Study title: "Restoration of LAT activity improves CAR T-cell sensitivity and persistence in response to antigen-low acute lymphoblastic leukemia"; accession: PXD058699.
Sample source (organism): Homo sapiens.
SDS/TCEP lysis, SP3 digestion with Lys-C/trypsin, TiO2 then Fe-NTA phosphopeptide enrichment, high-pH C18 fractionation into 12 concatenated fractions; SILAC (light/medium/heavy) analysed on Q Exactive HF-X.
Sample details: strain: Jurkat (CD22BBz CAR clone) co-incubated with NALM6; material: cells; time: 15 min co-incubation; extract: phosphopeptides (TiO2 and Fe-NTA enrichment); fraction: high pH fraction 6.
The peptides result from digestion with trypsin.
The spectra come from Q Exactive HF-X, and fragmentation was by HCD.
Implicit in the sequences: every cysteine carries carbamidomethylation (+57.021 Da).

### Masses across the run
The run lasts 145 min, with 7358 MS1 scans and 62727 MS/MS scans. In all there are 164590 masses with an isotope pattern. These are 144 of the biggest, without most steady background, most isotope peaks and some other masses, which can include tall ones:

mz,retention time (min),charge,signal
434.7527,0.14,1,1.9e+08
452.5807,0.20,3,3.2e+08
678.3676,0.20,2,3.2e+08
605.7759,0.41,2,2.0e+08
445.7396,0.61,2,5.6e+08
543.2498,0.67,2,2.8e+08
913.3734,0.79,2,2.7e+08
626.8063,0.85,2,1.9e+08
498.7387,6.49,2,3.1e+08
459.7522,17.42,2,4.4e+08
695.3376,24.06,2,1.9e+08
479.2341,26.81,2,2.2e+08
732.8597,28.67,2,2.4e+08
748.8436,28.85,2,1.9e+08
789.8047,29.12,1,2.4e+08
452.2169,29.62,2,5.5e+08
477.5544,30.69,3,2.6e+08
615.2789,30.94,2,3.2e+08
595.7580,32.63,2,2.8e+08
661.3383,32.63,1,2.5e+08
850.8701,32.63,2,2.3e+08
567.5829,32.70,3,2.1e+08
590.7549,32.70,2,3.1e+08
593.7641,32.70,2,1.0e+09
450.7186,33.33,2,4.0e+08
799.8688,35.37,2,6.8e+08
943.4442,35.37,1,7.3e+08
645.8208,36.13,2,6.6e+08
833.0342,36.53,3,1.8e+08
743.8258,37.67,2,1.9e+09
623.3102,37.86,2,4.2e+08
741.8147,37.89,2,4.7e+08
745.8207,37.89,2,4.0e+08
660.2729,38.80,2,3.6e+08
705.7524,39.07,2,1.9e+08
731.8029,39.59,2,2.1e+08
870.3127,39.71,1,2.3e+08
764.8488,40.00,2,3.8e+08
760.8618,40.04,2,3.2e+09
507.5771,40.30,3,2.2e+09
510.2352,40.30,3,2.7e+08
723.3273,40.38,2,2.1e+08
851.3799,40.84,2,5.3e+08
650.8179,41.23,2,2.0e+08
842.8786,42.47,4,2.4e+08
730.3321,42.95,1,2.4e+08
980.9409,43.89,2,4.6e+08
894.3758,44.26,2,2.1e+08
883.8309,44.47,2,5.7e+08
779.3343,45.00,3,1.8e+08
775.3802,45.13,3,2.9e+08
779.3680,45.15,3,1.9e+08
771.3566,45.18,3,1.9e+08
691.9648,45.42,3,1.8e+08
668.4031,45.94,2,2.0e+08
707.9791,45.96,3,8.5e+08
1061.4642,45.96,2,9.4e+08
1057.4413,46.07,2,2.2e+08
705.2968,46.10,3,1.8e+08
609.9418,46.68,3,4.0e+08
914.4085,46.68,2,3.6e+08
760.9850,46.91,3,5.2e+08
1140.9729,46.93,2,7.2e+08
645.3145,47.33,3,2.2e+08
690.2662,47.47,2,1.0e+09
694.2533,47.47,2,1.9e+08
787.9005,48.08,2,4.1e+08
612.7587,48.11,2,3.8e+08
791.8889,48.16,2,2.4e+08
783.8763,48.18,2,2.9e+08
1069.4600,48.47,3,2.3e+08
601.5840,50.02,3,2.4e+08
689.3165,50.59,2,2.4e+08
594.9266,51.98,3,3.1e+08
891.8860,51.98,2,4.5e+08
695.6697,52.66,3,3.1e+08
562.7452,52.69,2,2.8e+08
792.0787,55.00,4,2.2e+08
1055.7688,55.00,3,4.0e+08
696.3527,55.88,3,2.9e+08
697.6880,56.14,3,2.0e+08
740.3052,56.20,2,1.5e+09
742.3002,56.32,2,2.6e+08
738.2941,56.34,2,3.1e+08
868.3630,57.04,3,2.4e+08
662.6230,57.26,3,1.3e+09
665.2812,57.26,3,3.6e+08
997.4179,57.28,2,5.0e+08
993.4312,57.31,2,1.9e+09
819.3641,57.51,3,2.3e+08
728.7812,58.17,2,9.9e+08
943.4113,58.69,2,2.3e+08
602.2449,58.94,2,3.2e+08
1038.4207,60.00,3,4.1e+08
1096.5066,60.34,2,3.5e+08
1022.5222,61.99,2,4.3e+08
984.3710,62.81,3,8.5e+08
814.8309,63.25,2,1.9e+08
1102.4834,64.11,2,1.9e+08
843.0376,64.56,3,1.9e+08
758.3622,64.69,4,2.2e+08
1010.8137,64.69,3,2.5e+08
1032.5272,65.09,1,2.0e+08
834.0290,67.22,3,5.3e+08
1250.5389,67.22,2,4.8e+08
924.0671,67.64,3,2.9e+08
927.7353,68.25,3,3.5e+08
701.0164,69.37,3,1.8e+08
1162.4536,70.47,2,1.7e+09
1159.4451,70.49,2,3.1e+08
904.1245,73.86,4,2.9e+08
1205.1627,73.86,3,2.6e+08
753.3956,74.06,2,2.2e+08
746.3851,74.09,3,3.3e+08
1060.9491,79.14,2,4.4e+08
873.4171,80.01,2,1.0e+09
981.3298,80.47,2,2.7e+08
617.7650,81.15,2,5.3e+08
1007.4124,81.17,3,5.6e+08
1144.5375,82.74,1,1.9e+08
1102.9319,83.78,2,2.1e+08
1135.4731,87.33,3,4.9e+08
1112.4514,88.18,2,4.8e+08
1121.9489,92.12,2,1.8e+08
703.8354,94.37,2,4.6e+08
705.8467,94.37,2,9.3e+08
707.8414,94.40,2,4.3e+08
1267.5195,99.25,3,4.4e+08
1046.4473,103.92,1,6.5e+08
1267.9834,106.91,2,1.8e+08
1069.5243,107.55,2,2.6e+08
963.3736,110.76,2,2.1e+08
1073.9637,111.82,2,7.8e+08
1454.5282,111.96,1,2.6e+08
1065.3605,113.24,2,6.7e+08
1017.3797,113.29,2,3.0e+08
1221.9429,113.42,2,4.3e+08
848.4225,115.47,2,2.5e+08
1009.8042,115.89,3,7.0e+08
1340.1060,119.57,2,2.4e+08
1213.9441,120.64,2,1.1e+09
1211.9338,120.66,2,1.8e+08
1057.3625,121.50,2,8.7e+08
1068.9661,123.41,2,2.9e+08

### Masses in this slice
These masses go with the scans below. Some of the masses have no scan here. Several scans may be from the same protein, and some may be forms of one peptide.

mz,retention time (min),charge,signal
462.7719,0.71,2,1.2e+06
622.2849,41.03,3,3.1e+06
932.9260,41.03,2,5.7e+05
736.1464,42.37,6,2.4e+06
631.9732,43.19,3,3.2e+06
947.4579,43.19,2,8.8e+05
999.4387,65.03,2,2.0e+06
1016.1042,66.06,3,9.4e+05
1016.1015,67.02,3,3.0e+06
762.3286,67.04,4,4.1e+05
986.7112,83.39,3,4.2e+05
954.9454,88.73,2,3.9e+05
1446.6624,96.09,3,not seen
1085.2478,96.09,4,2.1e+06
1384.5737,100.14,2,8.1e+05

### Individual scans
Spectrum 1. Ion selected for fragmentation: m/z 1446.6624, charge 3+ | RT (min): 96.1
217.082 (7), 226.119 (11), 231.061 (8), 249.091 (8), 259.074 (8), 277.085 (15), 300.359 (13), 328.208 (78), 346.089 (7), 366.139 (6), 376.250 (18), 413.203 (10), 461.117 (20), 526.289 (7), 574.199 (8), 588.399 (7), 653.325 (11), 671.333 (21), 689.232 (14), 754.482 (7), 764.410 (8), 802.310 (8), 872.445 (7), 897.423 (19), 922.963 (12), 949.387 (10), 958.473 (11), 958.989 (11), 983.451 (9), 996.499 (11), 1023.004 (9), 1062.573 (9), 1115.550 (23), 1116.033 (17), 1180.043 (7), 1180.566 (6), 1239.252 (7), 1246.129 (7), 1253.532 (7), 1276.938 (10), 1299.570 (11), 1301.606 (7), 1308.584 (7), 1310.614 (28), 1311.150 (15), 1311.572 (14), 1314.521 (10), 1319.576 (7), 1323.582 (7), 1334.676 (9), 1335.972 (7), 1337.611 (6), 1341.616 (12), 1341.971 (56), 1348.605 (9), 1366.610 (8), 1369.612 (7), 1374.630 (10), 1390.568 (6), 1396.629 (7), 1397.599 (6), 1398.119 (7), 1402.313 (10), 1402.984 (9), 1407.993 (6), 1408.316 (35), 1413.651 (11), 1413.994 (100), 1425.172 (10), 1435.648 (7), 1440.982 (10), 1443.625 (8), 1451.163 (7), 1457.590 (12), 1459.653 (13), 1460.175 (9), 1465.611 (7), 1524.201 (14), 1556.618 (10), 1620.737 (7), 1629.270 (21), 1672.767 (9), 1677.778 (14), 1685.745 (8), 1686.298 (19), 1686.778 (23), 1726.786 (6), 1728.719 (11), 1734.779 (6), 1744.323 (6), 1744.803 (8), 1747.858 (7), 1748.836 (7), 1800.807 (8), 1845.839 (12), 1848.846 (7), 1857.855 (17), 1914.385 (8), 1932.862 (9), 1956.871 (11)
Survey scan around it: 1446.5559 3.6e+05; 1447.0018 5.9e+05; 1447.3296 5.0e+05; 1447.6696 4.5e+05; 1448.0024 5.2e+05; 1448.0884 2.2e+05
ID: SEPVINNDNPLES[Phospho]NDEK[Label:2H(4)]EGQEATCSR[Label:13C(6)]PQIVPEPMDFR[Label:13C(6)], 0.99
Protein: Nuclear autoantigen Sp-100 (SP100, P23497)
Fragment ions:
| m/z | ion |
|---|---|
| 1413.994 | precursor-H3PO4+++ |
| 328.208 | y2 |
| 1115.550 | y19++ |
| 671.333 | y5 |
| 1629.270 | y28-H3PO4++ |
| 1686.298 | y29-H3PO4++ |
| 897.423 | y7 |
| 1857.855 | y32-H3PO4++ |
| 1524.201 | y26-H3PO4++ |
| 922.963 | y15++ |
| 958.473 | y16++ |
| 996.499 | y8 |
| 653.325 | y5-H2O |
| 1956.871 | b35-H3PO4++ |
| 1425.172 | y24++ |
| 1374.630 | y35+++ |
| 413.203 | b4 |
| 1440.982 | precursor-NH3+++ |
| 983.451 | b9 |
| 1334.676 | y11 |
| 1023.004 | y17++ |
| 1800.807 | y31-H3PO4++ |
| 1914.385 | y33-H3PO4++ |
| 872.445 | y14++ |
| 1180.043 | y20++ |
| 1620.737 | b15-H3PO4 |
| 1246.129 | y21++ |
| 526.289 | b5 |
| 217.082 | b2 |
| 1726.786 | y29-NH3++ |

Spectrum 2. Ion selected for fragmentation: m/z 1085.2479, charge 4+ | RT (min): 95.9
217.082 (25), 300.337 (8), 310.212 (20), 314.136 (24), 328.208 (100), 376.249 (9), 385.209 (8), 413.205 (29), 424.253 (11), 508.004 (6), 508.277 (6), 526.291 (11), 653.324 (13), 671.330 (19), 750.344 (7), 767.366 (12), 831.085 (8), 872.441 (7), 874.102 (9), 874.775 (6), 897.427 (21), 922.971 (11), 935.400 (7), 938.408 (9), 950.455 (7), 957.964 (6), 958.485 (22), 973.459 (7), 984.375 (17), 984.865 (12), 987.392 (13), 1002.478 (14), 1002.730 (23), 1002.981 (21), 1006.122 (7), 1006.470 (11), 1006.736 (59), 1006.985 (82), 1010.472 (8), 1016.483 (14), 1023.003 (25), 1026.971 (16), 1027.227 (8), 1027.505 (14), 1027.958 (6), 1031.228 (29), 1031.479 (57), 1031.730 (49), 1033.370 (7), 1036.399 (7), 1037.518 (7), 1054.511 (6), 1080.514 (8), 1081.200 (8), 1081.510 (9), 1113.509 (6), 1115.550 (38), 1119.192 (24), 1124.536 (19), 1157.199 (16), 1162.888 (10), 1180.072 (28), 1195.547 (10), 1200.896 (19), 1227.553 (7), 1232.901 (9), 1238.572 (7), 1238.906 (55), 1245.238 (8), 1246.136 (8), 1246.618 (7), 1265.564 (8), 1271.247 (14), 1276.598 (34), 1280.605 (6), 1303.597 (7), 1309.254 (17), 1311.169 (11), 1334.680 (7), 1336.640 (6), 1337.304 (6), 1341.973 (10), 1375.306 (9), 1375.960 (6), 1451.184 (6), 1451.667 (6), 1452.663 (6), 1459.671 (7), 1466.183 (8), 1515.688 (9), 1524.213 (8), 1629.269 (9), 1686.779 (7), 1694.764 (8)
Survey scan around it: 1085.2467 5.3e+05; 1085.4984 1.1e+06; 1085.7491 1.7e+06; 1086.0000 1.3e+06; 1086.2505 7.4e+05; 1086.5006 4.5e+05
Same neutral mass as scan 1, in a different charge state and at about the same time. Shared peaks include that scan's y7, y11, y14++, y15++, y16++, y17++, y19++ and y21++.
ID: SEPVINNDNPLES[Phospho]NDEK[Label:2H(4)]EGQEATCSR[Label:13C(6)]PQIVPEPMDFR[Label:13C(6)], 0.99
Protein: Nuclear autoantigen Sp-100 (SP100, P23497)
Fragment ions:
| m/z | ion |
|---|---|
| 328.208 | y2 |
| 1031.479 | y35++++ M+1 |
| 1031.730 | y35++++ M+2 |
| 1115.550 | y19++ |
| 1031.228 | y35++++ |
| 413.205 | b4 |
| 1180.072 | y20++ |
| 1023.003 | y17++ |
| 217.082 | b2 |
| 314.136 | b3 |
| 1119.192 | y28+++ |
| 958.485 | y16++ |
| 897.427 | y7 |
| 310.212 | internal PVI |
| 671.330 | y5 |
| 1309.254 | y33+++ |
| 1157.199 | y29+++ |
| 653.324 | y5-H2O |
| 922.971 | y15++ |
| 526.291 | b5 |
| 1195.547 | y30+++ |
| 1081.510 | b10 M+1 |
| 874.102 | y22+++ |
| 1629.269 | y28-H3PO4++ |
| 385.209 | a4 |
| 831.085 | y21+++ |
| 1246.136 | y21++ |
| 1524.213 | y26-H3PO4++ |
| 1080.514 | b10 |
| 950.455 | y24+++ |
| 1334.680 | y11 |
| 1006.122 | y25+++ |
| 872.441 | y14++ |
| 1459.671 | y25-H3PO4++ |
| 508.277 | b5-H2O |

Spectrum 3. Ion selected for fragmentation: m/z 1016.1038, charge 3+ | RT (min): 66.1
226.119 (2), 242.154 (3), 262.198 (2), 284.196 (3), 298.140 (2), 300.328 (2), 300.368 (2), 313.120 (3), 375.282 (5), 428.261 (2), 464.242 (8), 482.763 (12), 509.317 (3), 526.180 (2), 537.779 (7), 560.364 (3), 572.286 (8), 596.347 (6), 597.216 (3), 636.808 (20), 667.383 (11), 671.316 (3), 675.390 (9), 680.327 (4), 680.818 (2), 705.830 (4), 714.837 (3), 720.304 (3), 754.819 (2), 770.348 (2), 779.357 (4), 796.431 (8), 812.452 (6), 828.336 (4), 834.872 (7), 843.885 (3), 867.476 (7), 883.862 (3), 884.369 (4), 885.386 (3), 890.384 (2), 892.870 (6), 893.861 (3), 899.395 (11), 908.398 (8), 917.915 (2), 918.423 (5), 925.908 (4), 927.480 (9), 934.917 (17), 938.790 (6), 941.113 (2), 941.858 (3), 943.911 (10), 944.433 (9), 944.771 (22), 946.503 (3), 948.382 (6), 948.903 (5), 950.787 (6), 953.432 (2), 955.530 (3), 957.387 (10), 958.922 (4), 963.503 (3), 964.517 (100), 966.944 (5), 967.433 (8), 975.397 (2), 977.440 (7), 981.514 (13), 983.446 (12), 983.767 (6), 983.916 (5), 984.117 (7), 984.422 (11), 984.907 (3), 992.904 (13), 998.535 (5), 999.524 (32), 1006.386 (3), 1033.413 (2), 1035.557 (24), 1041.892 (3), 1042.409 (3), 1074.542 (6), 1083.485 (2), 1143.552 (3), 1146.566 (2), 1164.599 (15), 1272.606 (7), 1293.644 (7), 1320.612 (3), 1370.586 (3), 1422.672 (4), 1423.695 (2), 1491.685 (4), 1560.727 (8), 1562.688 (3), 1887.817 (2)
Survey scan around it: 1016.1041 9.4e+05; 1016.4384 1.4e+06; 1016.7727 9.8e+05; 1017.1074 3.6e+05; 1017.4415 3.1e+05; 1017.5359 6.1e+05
ID: R[Label:13C(6)]VIGQDHDFS[Phospho]ESS[Phospho]EEEAPAEASSGALR[Label:13C(6)], 0.70; or R[Label:13C(6)]VIGQDHDFS[Phospho]ES[Phospho]SEEEAPAEASSGALR[Label:13C(6)], 0.30
Too few site-determining ions to place the modification firmly.
Protein: Nuclear autoantigen Sp-100 (SP100, P23497)
Fragment ions, assuming the first:
| m/z | ion |
|---|---|
| 964.517 | y10 |
| 1035.557 | y11 |
| 636.808 | b11-H3PO4++ |
| 1164.599 | y12 |
| 992.904 | b17-H3PO4++ |
| 482.763 | y10++ |
| 983.446 | precursor-H3PO4+++ |
| 667.383 | y7 |
| 957.387 | b16-H3PO4++ |
| 927.480 | b8 |
| 675.390 | b6 |
| 796.431 | y8 |
| 464.242 | b8++ |
| 572.286 | b10-H3PO4++ |
| 867.476 | y9 |
| 1272.606 | b11-H3PO4 |
| 1293.644 | y13 |
| 537.779 | b9++ |
| 1074.542 | b9 |
| 596.347 | y6 |
| 812.452 | b7 |
| 892.870 | b15-H3PO4++ |
| 375.282 | b3 |
| 828.336 | b14-H3PO4++ |
| 680.327 | b12-H3PO4++ |
| 1422.672 | y14 |
| 1006.386 | b16++ |
| 1041.892 | b17++ |
| 560.364 | b5 |
| 509.317 | y5 |
| 720.304 | b12-H2O++ |
| 941.858 | b15++ |
| 1370.586 | b11 |
| 946.503 | y10-H2O |
| 298.140 | internal EAP |
| 262.198 | b2 |

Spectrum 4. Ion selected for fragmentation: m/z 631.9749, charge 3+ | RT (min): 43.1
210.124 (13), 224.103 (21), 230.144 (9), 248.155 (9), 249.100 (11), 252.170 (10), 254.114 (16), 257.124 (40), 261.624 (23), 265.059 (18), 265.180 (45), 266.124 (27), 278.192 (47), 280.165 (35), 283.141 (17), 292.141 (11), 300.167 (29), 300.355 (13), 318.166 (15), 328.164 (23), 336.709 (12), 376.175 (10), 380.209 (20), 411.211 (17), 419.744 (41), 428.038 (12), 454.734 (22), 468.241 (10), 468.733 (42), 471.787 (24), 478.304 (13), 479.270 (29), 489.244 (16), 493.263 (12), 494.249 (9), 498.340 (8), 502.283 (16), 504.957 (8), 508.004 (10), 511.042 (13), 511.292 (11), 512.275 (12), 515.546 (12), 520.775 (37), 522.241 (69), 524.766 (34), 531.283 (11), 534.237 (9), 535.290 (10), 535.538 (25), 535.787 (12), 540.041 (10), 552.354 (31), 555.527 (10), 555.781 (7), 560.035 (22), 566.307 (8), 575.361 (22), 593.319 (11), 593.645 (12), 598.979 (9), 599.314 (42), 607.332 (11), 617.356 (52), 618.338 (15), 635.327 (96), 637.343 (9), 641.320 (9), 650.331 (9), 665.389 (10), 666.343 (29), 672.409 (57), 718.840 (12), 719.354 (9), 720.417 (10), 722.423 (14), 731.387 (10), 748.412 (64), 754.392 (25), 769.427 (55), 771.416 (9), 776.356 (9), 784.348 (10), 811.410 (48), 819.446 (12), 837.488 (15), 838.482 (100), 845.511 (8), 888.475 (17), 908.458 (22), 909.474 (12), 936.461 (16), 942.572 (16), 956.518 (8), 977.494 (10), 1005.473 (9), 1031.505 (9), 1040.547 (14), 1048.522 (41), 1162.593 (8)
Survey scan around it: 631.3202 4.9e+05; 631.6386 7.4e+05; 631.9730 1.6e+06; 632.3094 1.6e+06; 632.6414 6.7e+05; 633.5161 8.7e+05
ID: HQQQLLAS[Phospho]PGSSTVDNK[Label:2H(4)], 0.99
Protein: Exportin-4 (XPO4, Q9C0E2)
Fragment ions:
| m/z | ion |
|---|---|
| 635.327 | b5 |
| 522.241 | b4 |
| 748.412 | b6 |
| 811.410 | y8 |
| 265.180 | y2 |
| 599.314 | precursor-H3PO4+++ |
| 1048.522 | y11-H3PO4 |
| 524.766 | y11-H3PO4++ |
| 479.270 | y4 |
| 266.124 | b2 |
| 754.392 | y7 |
| 261.624 | b4++ |
| 454.734 | y9++ |
| 908.458 | y9 |
| 380.209 | y3 |
| 888.475 | b8-H3PO4 |
| 489.244 | y10-H3PO4++ |
| 318.166 | b5++ |
| 493.263 | b9-H3PO4++ |
| 819.446 | b7 |
| 607.332 | a5 |
| 249.100 | b2-NH3 |
| 977.494 | y10-H3PO4 |
| 376.175 | b3-H2O |
| 720.417 | a6 |
| 731.387 | b6-NH3 |
| 650.331 | y6-NH3 |
| 248.155 | y2-NH3 |
| 494.249 | a4 |

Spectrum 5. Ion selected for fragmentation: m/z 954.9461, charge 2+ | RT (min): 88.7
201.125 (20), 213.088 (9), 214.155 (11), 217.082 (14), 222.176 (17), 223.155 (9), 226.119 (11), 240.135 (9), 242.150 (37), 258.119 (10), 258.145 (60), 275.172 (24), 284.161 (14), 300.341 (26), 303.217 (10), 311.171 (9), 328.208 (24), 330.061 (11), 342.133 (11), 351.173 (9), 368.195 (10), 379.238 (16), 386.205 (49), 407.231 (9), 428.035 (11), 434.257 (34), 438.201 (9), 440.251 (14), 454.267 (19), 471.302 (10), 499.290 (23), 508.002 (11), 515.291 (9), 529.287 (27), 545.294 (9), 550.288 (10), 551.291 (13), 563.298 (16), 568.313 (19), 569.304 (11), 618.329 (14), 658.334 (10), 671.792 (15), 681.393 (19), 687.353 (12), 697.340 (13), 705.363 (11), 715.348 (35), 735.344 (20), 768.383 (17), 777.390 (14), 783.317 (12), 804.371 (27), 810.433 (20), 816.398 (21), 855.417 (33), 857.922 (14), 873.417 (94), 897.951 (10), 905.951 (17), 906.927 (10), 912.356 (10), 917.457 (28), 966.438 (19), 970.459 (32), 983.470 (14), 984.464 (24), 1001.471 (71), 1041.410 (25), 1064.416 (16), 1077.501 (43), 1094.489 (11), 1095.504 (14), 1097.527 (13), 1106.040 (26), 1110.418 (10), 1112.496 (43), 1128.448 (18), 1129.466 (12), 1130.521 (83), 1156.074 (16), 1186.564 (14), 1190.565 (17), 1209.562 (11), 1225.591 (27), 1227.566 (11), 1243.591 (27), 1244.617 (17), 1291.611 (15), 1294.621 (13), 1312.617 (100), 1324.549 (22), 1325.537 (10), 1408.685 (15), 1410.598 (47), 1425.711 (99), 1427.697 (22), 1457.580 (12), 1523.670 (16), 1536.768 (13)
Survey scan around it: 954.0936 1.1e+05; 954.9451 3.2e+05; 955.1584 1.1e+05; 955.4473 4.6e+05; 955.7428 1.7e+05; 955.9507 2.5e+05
ID: SGLQLS[Phospho]LEQGTGENSFR[Label:13C(6)], 0.99
Protein: Nuclear autoantigen Sp-100 (SP100, P23497)
Fragment ions:
| m/z | ion |
|---|---|
| 1312.617 | y12-H3PO4 |
| 1425.711 | y13-H3PO4 |
| 873.417 | y8 |
| 1130.521 | y10 |
| 1001.471 | y9 |
| 258.145 | b3 |
| 386.205 | b4 |
| 1410.598 | y12 |
| 1112.496 | y10-H2O |
| 242.150 | internal LQ |
| 715.348 | y6 |
| 855.417 | y8-H2O |
| 1225.591 | y11-H2O |
| 1243.591 | y11 |
| 529.287 | y4 |
| 328.208 | y2 |
| 984.464 | y9-NH3 |
| 499.290 | b5 |
| 816.398 | y7 |
| 810.433 | b8-H3PO4 |
| 568.313 | b6-H3PO4 |
| 681.393 | b7-H3PO4 |
| 905.951 | precursor-H3PO4++ |
| 1523.670 | y13 |
| 983.470 | y9-H2O |
| 777.390 | y14-H3PO4++ |
| 697.340 | y6-H2O |
| 214.155 | internal LQ-CO |
| 658.334 | y5 |
| 368.195 | b4-H2O |
| 240.135 | b3-H2O |

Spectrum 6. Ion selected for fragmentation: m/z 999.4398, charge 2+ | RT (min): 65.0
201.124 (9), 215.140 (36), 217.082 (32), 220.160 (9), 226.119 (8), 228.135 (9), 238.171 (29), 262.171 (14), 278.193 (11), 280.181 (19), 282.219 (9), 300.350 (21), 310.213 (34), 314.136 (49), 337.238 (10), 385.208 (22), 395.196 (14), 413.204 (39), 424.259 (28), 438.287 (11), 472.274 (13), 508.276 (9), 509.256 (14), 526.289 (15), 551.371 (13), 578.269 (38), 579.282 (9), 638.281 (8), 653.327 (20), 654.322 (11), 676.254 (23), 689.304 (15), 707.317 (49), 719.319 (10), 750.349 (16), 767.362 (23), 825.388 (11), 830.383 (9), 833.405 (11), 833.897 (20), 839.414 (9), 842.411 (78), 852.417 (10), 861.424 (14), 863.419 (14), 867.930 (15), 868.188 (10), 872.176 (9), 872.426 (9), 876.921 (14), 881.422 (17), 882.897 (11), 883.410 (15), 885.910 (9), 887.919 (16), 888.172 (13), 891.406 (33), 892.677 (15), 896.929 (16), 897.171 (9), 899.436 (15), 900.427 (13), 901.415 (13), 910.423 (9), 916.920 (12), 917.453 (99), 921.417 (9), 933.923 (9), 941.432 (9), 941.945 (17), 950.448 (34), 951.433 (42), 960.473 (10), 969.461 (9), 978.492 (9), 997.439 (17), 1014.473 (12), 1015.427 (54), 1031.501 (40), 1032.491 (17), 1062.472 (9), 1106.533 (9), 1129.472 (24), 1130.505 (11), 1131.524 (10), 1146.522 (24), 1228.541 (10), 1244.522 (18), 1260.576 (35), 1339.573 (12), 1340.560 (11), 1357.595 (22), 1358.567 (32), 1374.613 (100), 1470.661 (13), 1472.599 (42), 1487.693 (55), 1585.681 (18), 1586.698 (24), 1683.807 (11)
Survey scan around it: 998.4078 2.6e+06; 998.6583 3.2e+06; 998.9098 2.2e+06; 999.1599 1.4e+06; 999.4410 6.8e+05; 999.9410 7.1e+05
Relative to scan 2, this peptide measures about 2340.10 Da lighter. The peaks in common include scan 2's b2, b3, b4 and b5.
ID: SEPVINNDNPLES[Phospho]NDEK[Label:2H(4)], 0.99
Protein: Nuclear autoantigen Sp-100 (SP100, P23497)
Fragment ions:
| m/z | ion |
|---|---|
| 1374.613 | y12-H3PO4 |
| 917.453 | y8-H3PO4 |
| 842.411 | y15-H3PO4++ |
| 1487.693 | y13-H3PO4 |
| 1015.427 | y8 |
| 707.317 | y6-H3PO4 |
| 314.136 | b3 |
| 1472.599 | y12 |
| 1031.501 | y9-H3PO4 |
| 413.204 | b4 |
| 578.269 | y5-H3PO4 |
| 1260.576 | y11-H3PO4 |
| 950.448 | precursor-H3PO4++ |
| 310.213 | internal PVI |
| 891.406 | y15++ |
| 1358.567 | y11 |
| 217.082 | b2 |
| 424.259 | internal PVIN |
| 1146.522 | y10-H3PO4 |
| 1129.472 | y9 |
| 1586.698 | y13 M+1 |
| 676.254 | y5 |
| 385.208 | a4 |
| 653.327 | internal PVINND |
| 280.181 | y2 |
| 1585.681 | y13 |
| 1244.522 | y10 |
| 997.439 | y8-H2O |
| 526.289 | b5 |
| 262.171 | y2-H2O |
| 395.196 | b4-H2O |
| 509.256 | y4 |
| 1340.560 | y11-H2O |
| 882.897 | y15-NH3++ |
| 1683.807 | y15-H3PO4 |
| 508.276 | b5-H2O |
| 228.135 | internal IN |
| 1062.472 | b10-H2O |

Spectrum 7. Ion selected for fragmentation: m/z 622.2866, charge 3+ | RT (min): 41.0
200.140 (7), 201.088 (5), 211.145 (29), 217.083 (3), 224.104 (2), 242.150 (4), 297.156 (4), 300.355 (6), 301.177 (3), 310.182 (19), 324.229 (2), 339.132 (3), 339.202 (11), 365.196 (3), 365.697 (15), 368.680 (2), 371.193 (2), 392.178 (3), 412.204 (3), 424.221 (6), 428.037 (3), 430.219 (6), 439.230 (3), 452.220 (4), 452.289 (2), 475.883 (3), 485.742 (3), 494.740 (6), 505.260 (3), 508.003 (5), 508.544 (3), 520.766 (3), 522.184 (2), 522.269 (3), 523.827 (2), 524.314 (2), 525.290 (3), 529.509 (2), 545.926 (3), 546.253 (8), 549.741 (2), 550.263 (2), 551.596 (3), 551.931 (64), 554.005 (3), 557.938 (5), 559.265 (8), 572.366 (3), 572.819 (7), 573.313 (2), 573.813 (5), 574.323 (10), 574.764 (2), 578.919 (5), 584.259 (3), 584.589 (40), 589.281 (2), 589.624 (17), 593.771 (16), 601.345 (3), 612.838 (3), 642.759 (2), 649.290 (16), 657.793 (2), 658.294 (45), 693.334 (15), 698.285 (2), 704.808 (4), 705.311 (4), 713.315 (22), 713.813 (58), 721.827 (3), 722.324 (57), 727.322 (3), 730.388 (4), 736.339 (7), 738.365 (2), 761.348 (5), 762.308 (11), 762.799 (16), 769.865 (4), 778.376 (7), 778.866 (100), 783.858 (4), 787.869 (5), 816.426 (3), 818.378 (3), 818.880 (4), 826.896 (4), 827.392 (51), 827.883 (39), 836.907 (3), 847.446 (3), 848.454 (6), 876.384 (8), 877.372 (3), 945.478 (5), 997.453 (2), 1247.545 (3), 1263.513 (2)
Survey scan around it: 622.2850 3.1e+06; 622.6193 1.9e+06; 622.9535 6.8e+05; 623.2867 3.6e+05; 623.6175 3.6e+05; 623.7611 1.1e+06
ID: LPLQES[Phospho]EEEER[Label:13C(6)]EER[Label:13C(6)], 0.99
Protein: Nuclear autoantigen Sp-100 (SP100, P23497)
Fragment ions:
| m/z | ion |
|---|---|
| 778.866 | y12-H3PO4++ |
| 713.813 | b11++ |
| 722.324 | y11-H3PO4++ |
| 827.392 | y13-H3PO4++ |
| 658.294 | y10-H3PO4++ |
| 584.589 | y13+++ |
| 211.145 | b2 |
| 310.182 | y2 |
| 589.624 | precursor-H3PO4+++ |
| 762.799 | y11-NH3++ |
| 593.771 | y9-H3PO4++ |
| 365.697 | y5++ |
| 339.202 | internal PLQ |
| 762.308 | y11-H2O++ |
| 876.384 | y13++ |
| 559.265 | y8++ |
| 494.740 | y7++ |
| 430.219 | y6++ |
| 730.388 | y5 |
| 705.311 | b11-NH3++ |
| 704.808 | b11-H2O++ |
| 242.150 | internal LQ |
| 601.345 | y4 |
| 301.177 | y4++ |
| 877.372 | b7 |
| 485.742 | y7-H2O++ |
| 439.230 | y3 |
| 698.285 | y10-H2O++ |
| 550.263 | y8-H2O++ |
| 642.759 | y9++ |
| 324.229 | b3 |
| 371.193 | internal LQE |
| 452.289 | b4 |

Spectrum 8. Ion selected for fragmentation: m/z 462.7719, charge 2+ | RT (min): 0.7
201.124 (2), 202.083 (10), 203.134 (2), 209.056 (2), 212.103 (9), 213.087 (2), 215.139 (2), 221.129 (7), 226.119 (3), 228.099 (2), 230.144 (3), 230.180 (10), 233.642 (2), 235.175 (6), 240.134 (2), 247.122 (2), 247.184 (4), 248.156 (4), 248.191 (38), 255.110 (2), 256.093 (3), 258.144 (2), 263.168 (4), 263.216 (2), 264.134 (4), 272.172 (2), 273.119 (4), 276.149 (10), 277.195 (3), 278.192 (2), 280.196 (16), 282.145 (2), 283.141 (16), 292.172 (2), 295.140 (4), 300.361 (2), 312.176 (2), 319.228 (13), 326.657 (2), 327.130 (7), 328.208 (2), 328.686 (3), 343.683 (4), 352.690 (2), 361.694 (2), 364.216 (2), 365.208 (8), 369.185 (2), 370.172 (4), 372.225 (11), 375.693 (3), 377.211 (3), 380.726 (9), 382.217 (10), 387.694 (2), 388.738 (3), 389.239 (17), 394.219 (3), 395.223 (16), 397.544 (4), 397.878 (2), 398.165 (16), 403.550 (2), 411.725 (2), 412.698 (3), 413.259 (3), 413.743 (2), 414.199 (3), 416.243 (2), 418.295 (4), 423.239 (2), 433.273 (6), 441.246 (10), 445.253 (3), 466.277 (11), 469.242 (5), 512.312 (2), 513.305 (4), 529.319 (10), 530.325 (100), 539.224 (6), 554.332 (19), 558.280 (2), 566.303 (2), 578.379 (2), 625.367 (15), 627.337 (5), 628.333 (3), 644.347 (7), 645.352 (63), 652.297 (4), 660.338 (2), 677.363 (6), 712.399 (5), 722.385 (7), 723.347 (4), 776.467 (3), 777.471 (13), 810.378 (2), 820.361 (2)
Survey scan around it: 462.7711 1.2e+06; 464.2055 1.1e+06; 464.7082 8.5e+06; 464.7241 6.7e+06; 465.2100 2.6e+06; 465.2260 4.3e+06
ID: FK[Label:2H(4)]DPNAPK[Label:2H(4)], 0.99
Protein: Nuclear autoantigen Sp-100 (SP100, P23497) (or a close relative)
Fragment ions:
| m/z | ion |
|---|---|
| 530.325 | y5 |
| 645.352 | y6 |
| 248.191 | y2 |
| 389.239 | y7++ |
| 280.196 | b2 |
| 395.223 | b3 |
| 398.165 | internal DPNA |
| 283.141 | internal PNA |
| 777.471 | y7 |
| 319.228 | y3 |
| 230.180 | y2-H2O |
| 380.726 | y7-NH3++ |
| 212.103 | internal PN |
| 327.130 | internal DPN |
| 677.363 | b6 |
| 433.273 | y4 |
| 627.337 | y6-H2O |
| 263.168 | b2-NH3 |
| 248.156 | internal K[Label:2H(4)]D |
| 377.211 | b3-H2O |
| 416.243 | y4-NH3 |
| 213.087 | internal DP |

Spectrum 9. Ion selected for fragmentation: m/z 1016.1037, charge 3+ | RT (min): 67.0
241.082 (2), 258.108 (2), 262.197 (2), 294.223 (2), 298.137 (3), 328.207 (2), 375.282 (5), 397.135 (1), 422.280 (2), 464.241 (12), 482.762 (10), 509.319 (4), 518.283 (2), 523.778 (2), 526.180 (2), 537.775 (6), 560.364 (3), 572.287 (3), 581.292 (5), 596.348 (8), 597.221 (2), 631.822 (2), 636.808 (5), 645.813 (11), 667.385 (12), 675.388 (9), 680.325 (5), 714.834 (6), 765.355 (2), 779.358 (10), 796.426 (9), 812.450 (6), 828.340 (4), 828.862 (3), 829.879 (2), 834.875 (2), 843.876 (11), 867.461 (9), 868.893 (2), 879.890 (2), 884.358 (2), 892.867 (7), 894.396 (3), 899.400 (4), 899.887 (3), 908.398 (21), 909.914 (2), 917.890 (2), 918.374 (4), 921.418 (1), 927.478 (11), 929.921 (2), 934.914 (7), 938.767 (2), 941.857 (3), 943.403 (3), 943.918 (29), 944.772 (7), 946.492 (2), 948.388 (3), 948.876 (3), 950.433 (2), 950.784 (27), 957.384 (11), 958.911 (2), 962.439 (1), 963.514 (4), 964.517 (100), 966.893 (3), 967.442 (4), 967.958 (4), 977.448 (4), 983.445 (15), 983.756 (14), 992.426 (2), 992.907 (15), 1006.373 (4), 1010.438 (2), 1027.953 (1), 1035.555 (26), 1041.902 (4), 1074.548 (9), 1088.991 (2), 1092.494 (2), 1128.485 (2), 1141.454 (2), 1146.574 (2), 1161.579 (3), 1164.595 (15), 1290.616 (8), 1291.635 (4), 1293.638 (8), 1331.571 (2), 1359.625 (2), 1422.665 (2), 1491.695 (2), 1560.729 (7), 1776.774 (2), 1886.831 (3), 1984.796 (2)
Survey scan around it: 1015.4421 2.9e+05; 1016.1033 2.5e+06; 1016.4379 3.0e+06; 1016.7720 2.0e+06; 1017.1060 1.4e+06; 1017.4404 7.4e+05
ID: R[Label:13C(6)]VIGQDHDFSES[Phospho]S[Phospho]EEEAPAEASSGALR[Label:13C(6)], 0.98
Protein: Nuclear autoantigen Sp-100 (SP100, P23497)
Fragment ions:
| m/z | ion |
|---|---|
| 964.517 | y10 |
| 1035.555 | y11 |
| 992.907 | b17-H3PO4++ |
| 983.445 | precursor-H3PO4+++ |
| 1164.595 | y12 |
| 667.385 | y7 |
| 464.241 | b8++ |
| 645.813 | b11++ |
| 927.478 | b8 |
| 957.384 | b16-H3PO4++ |
| 482.762 | y10++ |
| 1074.548 | b9 |
| 867.461 | y9 |
| 796.426 | y8 |
| 675.388 | b6 |
| 1290.616 | b11 |
| 1293.638 | y13 |
| 596.348 | y6 |
| 892.867 | b15-H3PO4++ |
| 812.450 | b7 |
| 537.775 | b9++ |
| 636.808 | b11-H2O++ |
| 680.325 | b12-H3PO4++ |
| 375.282 | b3 |
| 581.292 | b10++ |
| 1006.373 | b16++ |
| 828.340 | b14-H3PO4++ |
| 1041.902 | b17++ |
| 509.319 | y5 |
| 572.287 | b10-H2O++ |
| 1161.579 | b10 |
| 560.364 | b5 |
| 941.857 | b15++ |
| 262.197 | b2 |
| 518.283 | y11++ |
| 294.223 | y2 |
| 422.280 | y4 |
| 1422.665 | y14 |
| 1146.574 | y12-H2O |
| 946.492 | y10-H2O |
| 1491.695 | y15-H3PO4 |
| 1359.625 | b12-H3PO4 |
| 1984.796 | b17-H3PO4 |
| 1010.438 | precursor-NH3+++ |

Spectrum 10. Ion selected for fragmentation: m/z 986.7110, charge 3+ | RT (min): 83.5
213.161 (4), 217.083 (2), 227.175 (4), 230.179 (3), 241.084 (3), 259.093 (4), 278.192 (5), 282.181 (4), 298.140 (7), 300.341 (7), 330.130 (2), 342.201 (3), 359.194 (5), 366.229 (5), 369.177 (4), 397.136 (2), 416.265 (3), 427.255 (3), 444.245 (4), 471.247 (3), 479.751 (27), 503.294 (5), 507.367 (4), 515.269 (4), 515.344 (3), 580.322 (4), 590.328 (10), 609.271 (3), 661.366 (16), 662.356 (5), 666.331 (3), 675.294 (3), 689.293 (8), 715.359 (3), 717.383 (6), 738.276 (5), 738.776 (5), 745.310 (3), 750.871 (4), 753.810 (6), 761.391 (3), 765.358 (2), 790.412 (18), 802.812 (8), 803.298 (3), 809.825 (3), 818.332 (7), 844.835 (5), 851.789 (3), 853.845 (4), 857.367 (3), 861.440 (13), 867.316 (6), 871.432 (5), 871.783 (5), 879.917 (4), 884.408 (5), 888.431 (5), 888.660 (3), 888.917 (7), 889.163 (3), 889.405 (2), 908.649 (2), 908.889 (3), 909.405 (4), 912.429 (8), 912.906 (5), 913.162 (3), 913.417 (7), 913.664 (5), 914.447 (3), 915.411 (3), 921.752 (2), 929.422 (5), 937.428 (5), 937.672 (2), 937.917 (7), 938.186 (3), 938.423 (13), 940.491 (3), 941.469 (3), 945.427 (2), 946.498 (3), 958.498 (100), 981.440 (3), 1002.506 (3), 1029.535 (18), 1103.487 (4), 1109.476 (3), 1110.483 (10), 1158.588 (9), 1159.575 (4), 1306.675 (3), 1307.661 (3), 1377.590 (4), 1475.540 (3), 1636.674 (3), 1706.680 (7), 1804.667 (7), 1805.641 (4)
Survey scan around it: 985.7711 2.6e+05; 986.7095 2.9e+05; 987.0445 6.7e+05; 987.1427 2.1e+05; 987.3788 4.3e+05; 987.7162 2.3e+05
ID: VIGQDHDFS[Phospho]ES[Phospho]S[Phospho]EEEAPAEASSGALR, 0.95
Protein: Nuclear autoantigen Sp-100 (SP100, P23497)
Fragment ions:
| m/z | ion |
|---|---|
| 958.498 | y10 |
| 479.751 | y10++ |
| 1029.535 | y11 |
| 790.412 | y8 |
| 661.366 | y7 |
| 861.440 | y9 |
| 1110.483 | b10-H3PO4 |
| 590.328 | y6 |
| 1158.588 | y12 |
| 912.429 | b8 |
| 298.140 | internal EAP |
| 867.316 | y16-NH3++ |
| 503.294 | y5 |
| 369.177 | internal EAPA |
| 515.269 | y11++ |
| 213.161 | b2 |
| 259.093 | internal EE |
| 981.440 | b9-H3PO4 |
| 940.491 | y10-H2O |
| 416.265 | y4 |
| 471.247 | y10-NH3++ |
| 851.789 | b14-H3PO4++ |
| 941.469 | y10-NH3 |
| 241.084 | internal EE-H2O |
| 330.130 | internal EEA |
| 765.358 | b7 |

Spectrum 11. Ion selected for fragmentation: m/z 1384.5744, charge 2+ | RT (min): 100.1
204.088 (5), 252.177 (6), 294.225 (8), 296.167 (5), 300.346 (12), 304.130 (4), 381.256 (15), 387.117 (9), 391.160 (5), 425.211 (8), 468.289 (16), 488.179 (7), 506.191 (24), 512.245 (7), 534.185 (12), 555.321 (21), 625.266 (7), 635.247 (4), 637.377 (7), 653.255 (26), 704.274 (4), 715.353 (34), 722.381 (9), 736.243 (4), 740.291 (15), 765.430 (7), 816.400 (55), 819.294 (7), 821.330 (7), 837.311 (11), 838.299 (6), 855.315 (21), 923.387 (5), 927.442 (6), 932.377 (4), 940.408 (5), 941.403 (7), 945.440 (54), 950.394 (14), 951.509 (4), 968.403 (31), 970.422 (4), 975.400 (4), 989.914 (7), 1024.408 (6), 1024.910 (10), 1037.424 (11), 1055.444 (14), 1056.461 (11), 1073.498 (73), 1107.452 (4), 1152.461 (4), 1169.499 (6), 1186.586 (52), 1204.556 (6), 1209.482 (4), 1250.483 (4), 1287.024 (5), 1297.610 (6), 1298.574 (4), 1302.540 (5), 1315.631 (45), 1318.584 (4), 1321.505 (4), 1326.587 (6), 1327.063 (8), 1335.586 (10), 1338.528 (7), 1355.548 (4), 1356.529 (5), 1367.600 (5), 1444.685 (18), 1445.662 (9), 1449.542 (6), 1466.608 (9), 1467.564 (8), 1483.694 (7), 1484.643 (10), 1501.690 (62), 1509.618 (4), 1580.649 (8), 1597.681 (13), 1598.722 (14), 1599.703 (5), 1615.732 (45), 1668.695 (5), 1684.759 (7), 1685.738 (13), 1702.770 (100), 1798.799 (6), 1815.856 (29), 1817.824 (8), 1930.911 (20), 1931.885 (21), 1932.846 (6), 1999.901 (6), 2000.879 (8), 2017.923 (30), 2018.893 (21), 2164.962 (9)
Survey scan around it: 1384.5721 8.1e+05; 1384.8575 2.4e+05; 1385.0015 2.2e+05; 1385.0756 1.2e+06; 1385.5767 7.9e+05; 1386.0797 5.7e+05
ID: FSSS[Phospho]DFSDLSNGEELQETCSSSLR[Label:13C(6)], 0.40; or FS[Phospho]SSDFSDLSNGEELQETCSSSLR[Label:13C(6)], 0.30; or FSS[Phospho]SDFSDLSNGEELQETCSSSLR[Label:13C(6)], 0.25
Too few site-determining ions to place the modification firmly.
Protein: Nuclear autoantigen Sp-100 (SP100, P23497)
Fragment ions, assuming the first:
| m/z | ion |
|---|---|
| 1702.770 | y15 |
| 1073.498 | y9 |
| 1501.690 | y13 |
| 816.400 | y7 |
| 945.440 | y8 |
| 1186.586 | y10 |
| 1315.631 | y11 |
| 1615.732 | y14 |
| 715.353 | y6 |
| 968.403 | b9-H3PO4 |
| 2017.923 | y18 |
| 1815.856 | y16 |
| 653.255 | b6-H3PO4 |
| 506.191 | b5-H3PO4 |
| 555.321 | y5 |
| 855.315 | b8-H3PO4 |
| 1444.685 | y12 |
| 468.289 | y4 |
| 381.256 | y3 |
| 740.291 | b7-H3PO4 |
| 1598.722 | y14-NH3 |
| 1055.444 | b10-H3PO4 |
| 1685.738 | y15-NH3 |
| 1597.681 | b15-H3PO4 |
| 1335.586 | precursor-H3PO4++ |
| 2164.962 | y19 |
| 294.225 | y2 |
| 2000.879 | y18-NH3 |
| 1483.694 | y13-H2O |
| 1684.759 | y15-H2O |
| 927.442 | y8-H2O |
| 1999.901 | y18-H2O |
| 1297.610 | y11-H2O |
| 1302.540 | y23-NH3++ |
| 391.160 | b4-H3PO4 |
| 1355.548 | b13-H3PO4 |
| 304.130 | b3-H2O |

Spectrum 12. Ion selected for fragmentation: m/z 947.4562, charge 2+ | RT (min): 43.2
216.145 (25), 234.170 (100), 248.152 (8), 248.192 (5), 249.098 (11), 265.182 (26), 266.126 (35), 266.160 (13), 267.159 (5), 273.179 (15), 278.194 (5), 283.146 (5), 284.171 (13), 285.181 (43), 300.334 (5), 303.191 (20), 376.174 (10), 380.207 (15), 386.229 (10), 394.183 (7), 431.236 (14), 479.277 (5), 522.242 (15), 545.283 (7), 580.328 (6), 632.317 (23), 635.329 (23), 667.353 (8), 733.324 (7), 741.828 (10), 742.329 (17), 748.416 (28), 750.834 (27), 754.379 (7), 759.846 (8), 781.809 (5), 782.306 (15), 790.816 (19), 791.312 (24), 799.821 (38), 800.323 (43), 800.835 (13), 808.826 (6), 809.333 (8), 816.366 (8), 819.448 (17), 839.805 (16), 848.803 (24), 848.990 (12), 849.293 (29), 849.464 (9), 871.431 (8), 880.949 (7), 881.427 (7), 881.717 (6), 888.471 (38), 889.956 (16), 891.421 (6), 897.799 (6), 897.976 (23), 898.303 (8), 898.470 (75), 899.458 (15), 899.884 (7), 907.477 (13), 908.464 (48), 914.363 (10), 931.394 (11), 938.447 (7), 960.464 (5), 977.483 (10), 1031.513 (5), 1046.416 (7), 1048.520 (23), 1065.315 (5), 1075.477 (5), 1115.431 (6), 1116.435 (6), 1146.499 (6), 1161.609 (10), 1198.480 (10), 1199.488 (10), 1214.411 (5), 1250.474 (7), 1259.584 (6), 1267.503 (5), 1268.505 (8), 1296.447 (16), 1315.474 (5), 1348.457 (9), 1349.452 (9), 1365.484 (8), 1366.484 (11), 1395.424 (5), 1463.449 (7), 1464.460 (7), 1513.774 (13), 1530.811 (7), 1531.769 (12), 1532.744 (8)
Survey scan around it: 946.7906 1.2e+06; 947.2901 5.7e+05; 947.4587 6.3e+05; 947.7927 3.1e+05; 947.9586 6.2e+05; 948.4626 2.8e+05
The same neutral mass as scan 4, in a different charge state and at about the same time. Recurring here: scan 4's b4, b5, b6, b7, y2, y3, y4 and y9.
ID: HQQQLLAS[Phospho]PGSSTVDNK[Label:2H(4)], 0.99
Protein: Exportin-4 (XPO4, Q9C0E2)
Fragment ions:
| m/z | ion |
|---|---|
| 898.470 | precursor-H3PO4++ |
| 908.464 | y9 |
| 888.471 | b8-H3PO4 |
| 266.126 | b2 |
| 748.416 | b6 |
| 265.182 | y2 |
| 635.329 | b5 |
| 1048.520 | y11-H3PO4 |
| 819.448 | b7 |
| 380.207 | y3 |
| 522.242 | b4 |
| 1531.769 | b15-H3PO4 |
| 249.098 | b2-NH3 |
| 977.483 | y10-H3PO4 |
| 1161.609 | y12-H3PO4 |
| 376.174 | b3-H2O |
| 248.152 | y2-NH3 |
| 667.353 | y6 |
| 394.183 | b3 |
| 1530.811 | y15-H3PO4 |
| 938.447 | precursor-H2O++ |
| 1146.499 | y11 |
| 580.328 | y5 |
| 1259.584 | y12 |
| 479.277 | y4 |

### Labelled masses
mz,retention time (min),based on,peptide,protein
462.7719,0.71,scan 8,FK[Label:2H(4)]DPNAPK[Label:2H(4)],SP100 (or a close relative)
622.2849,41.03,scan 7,LPLQES[Phospho]EEEER[Label:13C(6)]EER[Label:13C(6)],SP100
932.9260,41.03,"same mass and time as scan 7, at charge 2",LPLQES[Phospho]EEEER[Label:13C(6)]EER[Label:13C(6)],SP100
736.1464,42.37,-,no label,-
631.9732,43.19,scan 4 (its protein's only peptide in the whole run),HQQQLLAS[Phospho]PGSSTVDNK[Label:2H(4)],XPO4 (rests on one peptide)
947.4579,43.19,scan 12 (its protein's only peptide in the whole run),HQQQLLAS[Phospho]PGSSTVDNK[Label:2H(4)],XPO4 (rests on one peptide)
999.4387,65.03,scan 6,SEPVINNDNPLES[Phospho]NDEK[Label:2H(4)],SP100
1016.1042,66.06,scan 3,R[Label:13C(6)]VIGQDHDFS[Phospho]ESS[Phospho]EEEAPAEASSGALR[Label:13C(6)] (site uncertain),SP100
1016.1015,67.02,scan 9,R[Label:13C(6)]VIGQDHDFSES[Phospho]S[Phospho]EEEAPAEASSGALR[Label:13C(6)],SP100
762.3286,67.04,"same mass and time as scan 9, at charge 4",R[Label:13C(6)]VIGQDHDFSES[Phospho]S[Phospho]EEEAPAEASSGALR[Label:13C(6)],SP100
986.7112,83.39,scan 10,VIGQDHDFS[Phospho]ES[Phospho]S[Phospho]EEEAPAEASSGALR,SP100
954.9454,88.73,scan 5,SGLQLS[Phospho]LEQGTGENSFR[Label:13C(6)],SP100
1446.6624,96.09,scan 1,SEPVINNDNPLES[Phospho]NDEK[Label:2H(4)]EGQEATCSR[Label:13C(6)]PQIVPEPMDFR[Label:13C(6)],SP100
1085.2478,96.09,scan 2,SEPVINNDNPLES[Phospho]NDEK[Label:2H(4)]EGQEATCSR[Label:13C(6)]PQIVPEPMDFR[Label:13C(6)],SP100
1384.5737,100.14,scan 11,FSSS[Phospho]DFSDLSNGEELQETCSSSLR[Label:13C(6)] (site uncertain),SP100

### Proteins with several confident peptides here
- Scans 1, 2, 3, 5, 6, 7, 8, 9, 10 and 11: 8 peptides of Nuclear autoantigen Sp-100 (SP100, P23497). These scans cover residues 152-182, 350-386, 398-424, 450-473 and 763-770 of its 879 residues. 1 of the peptides could also come from a close relative.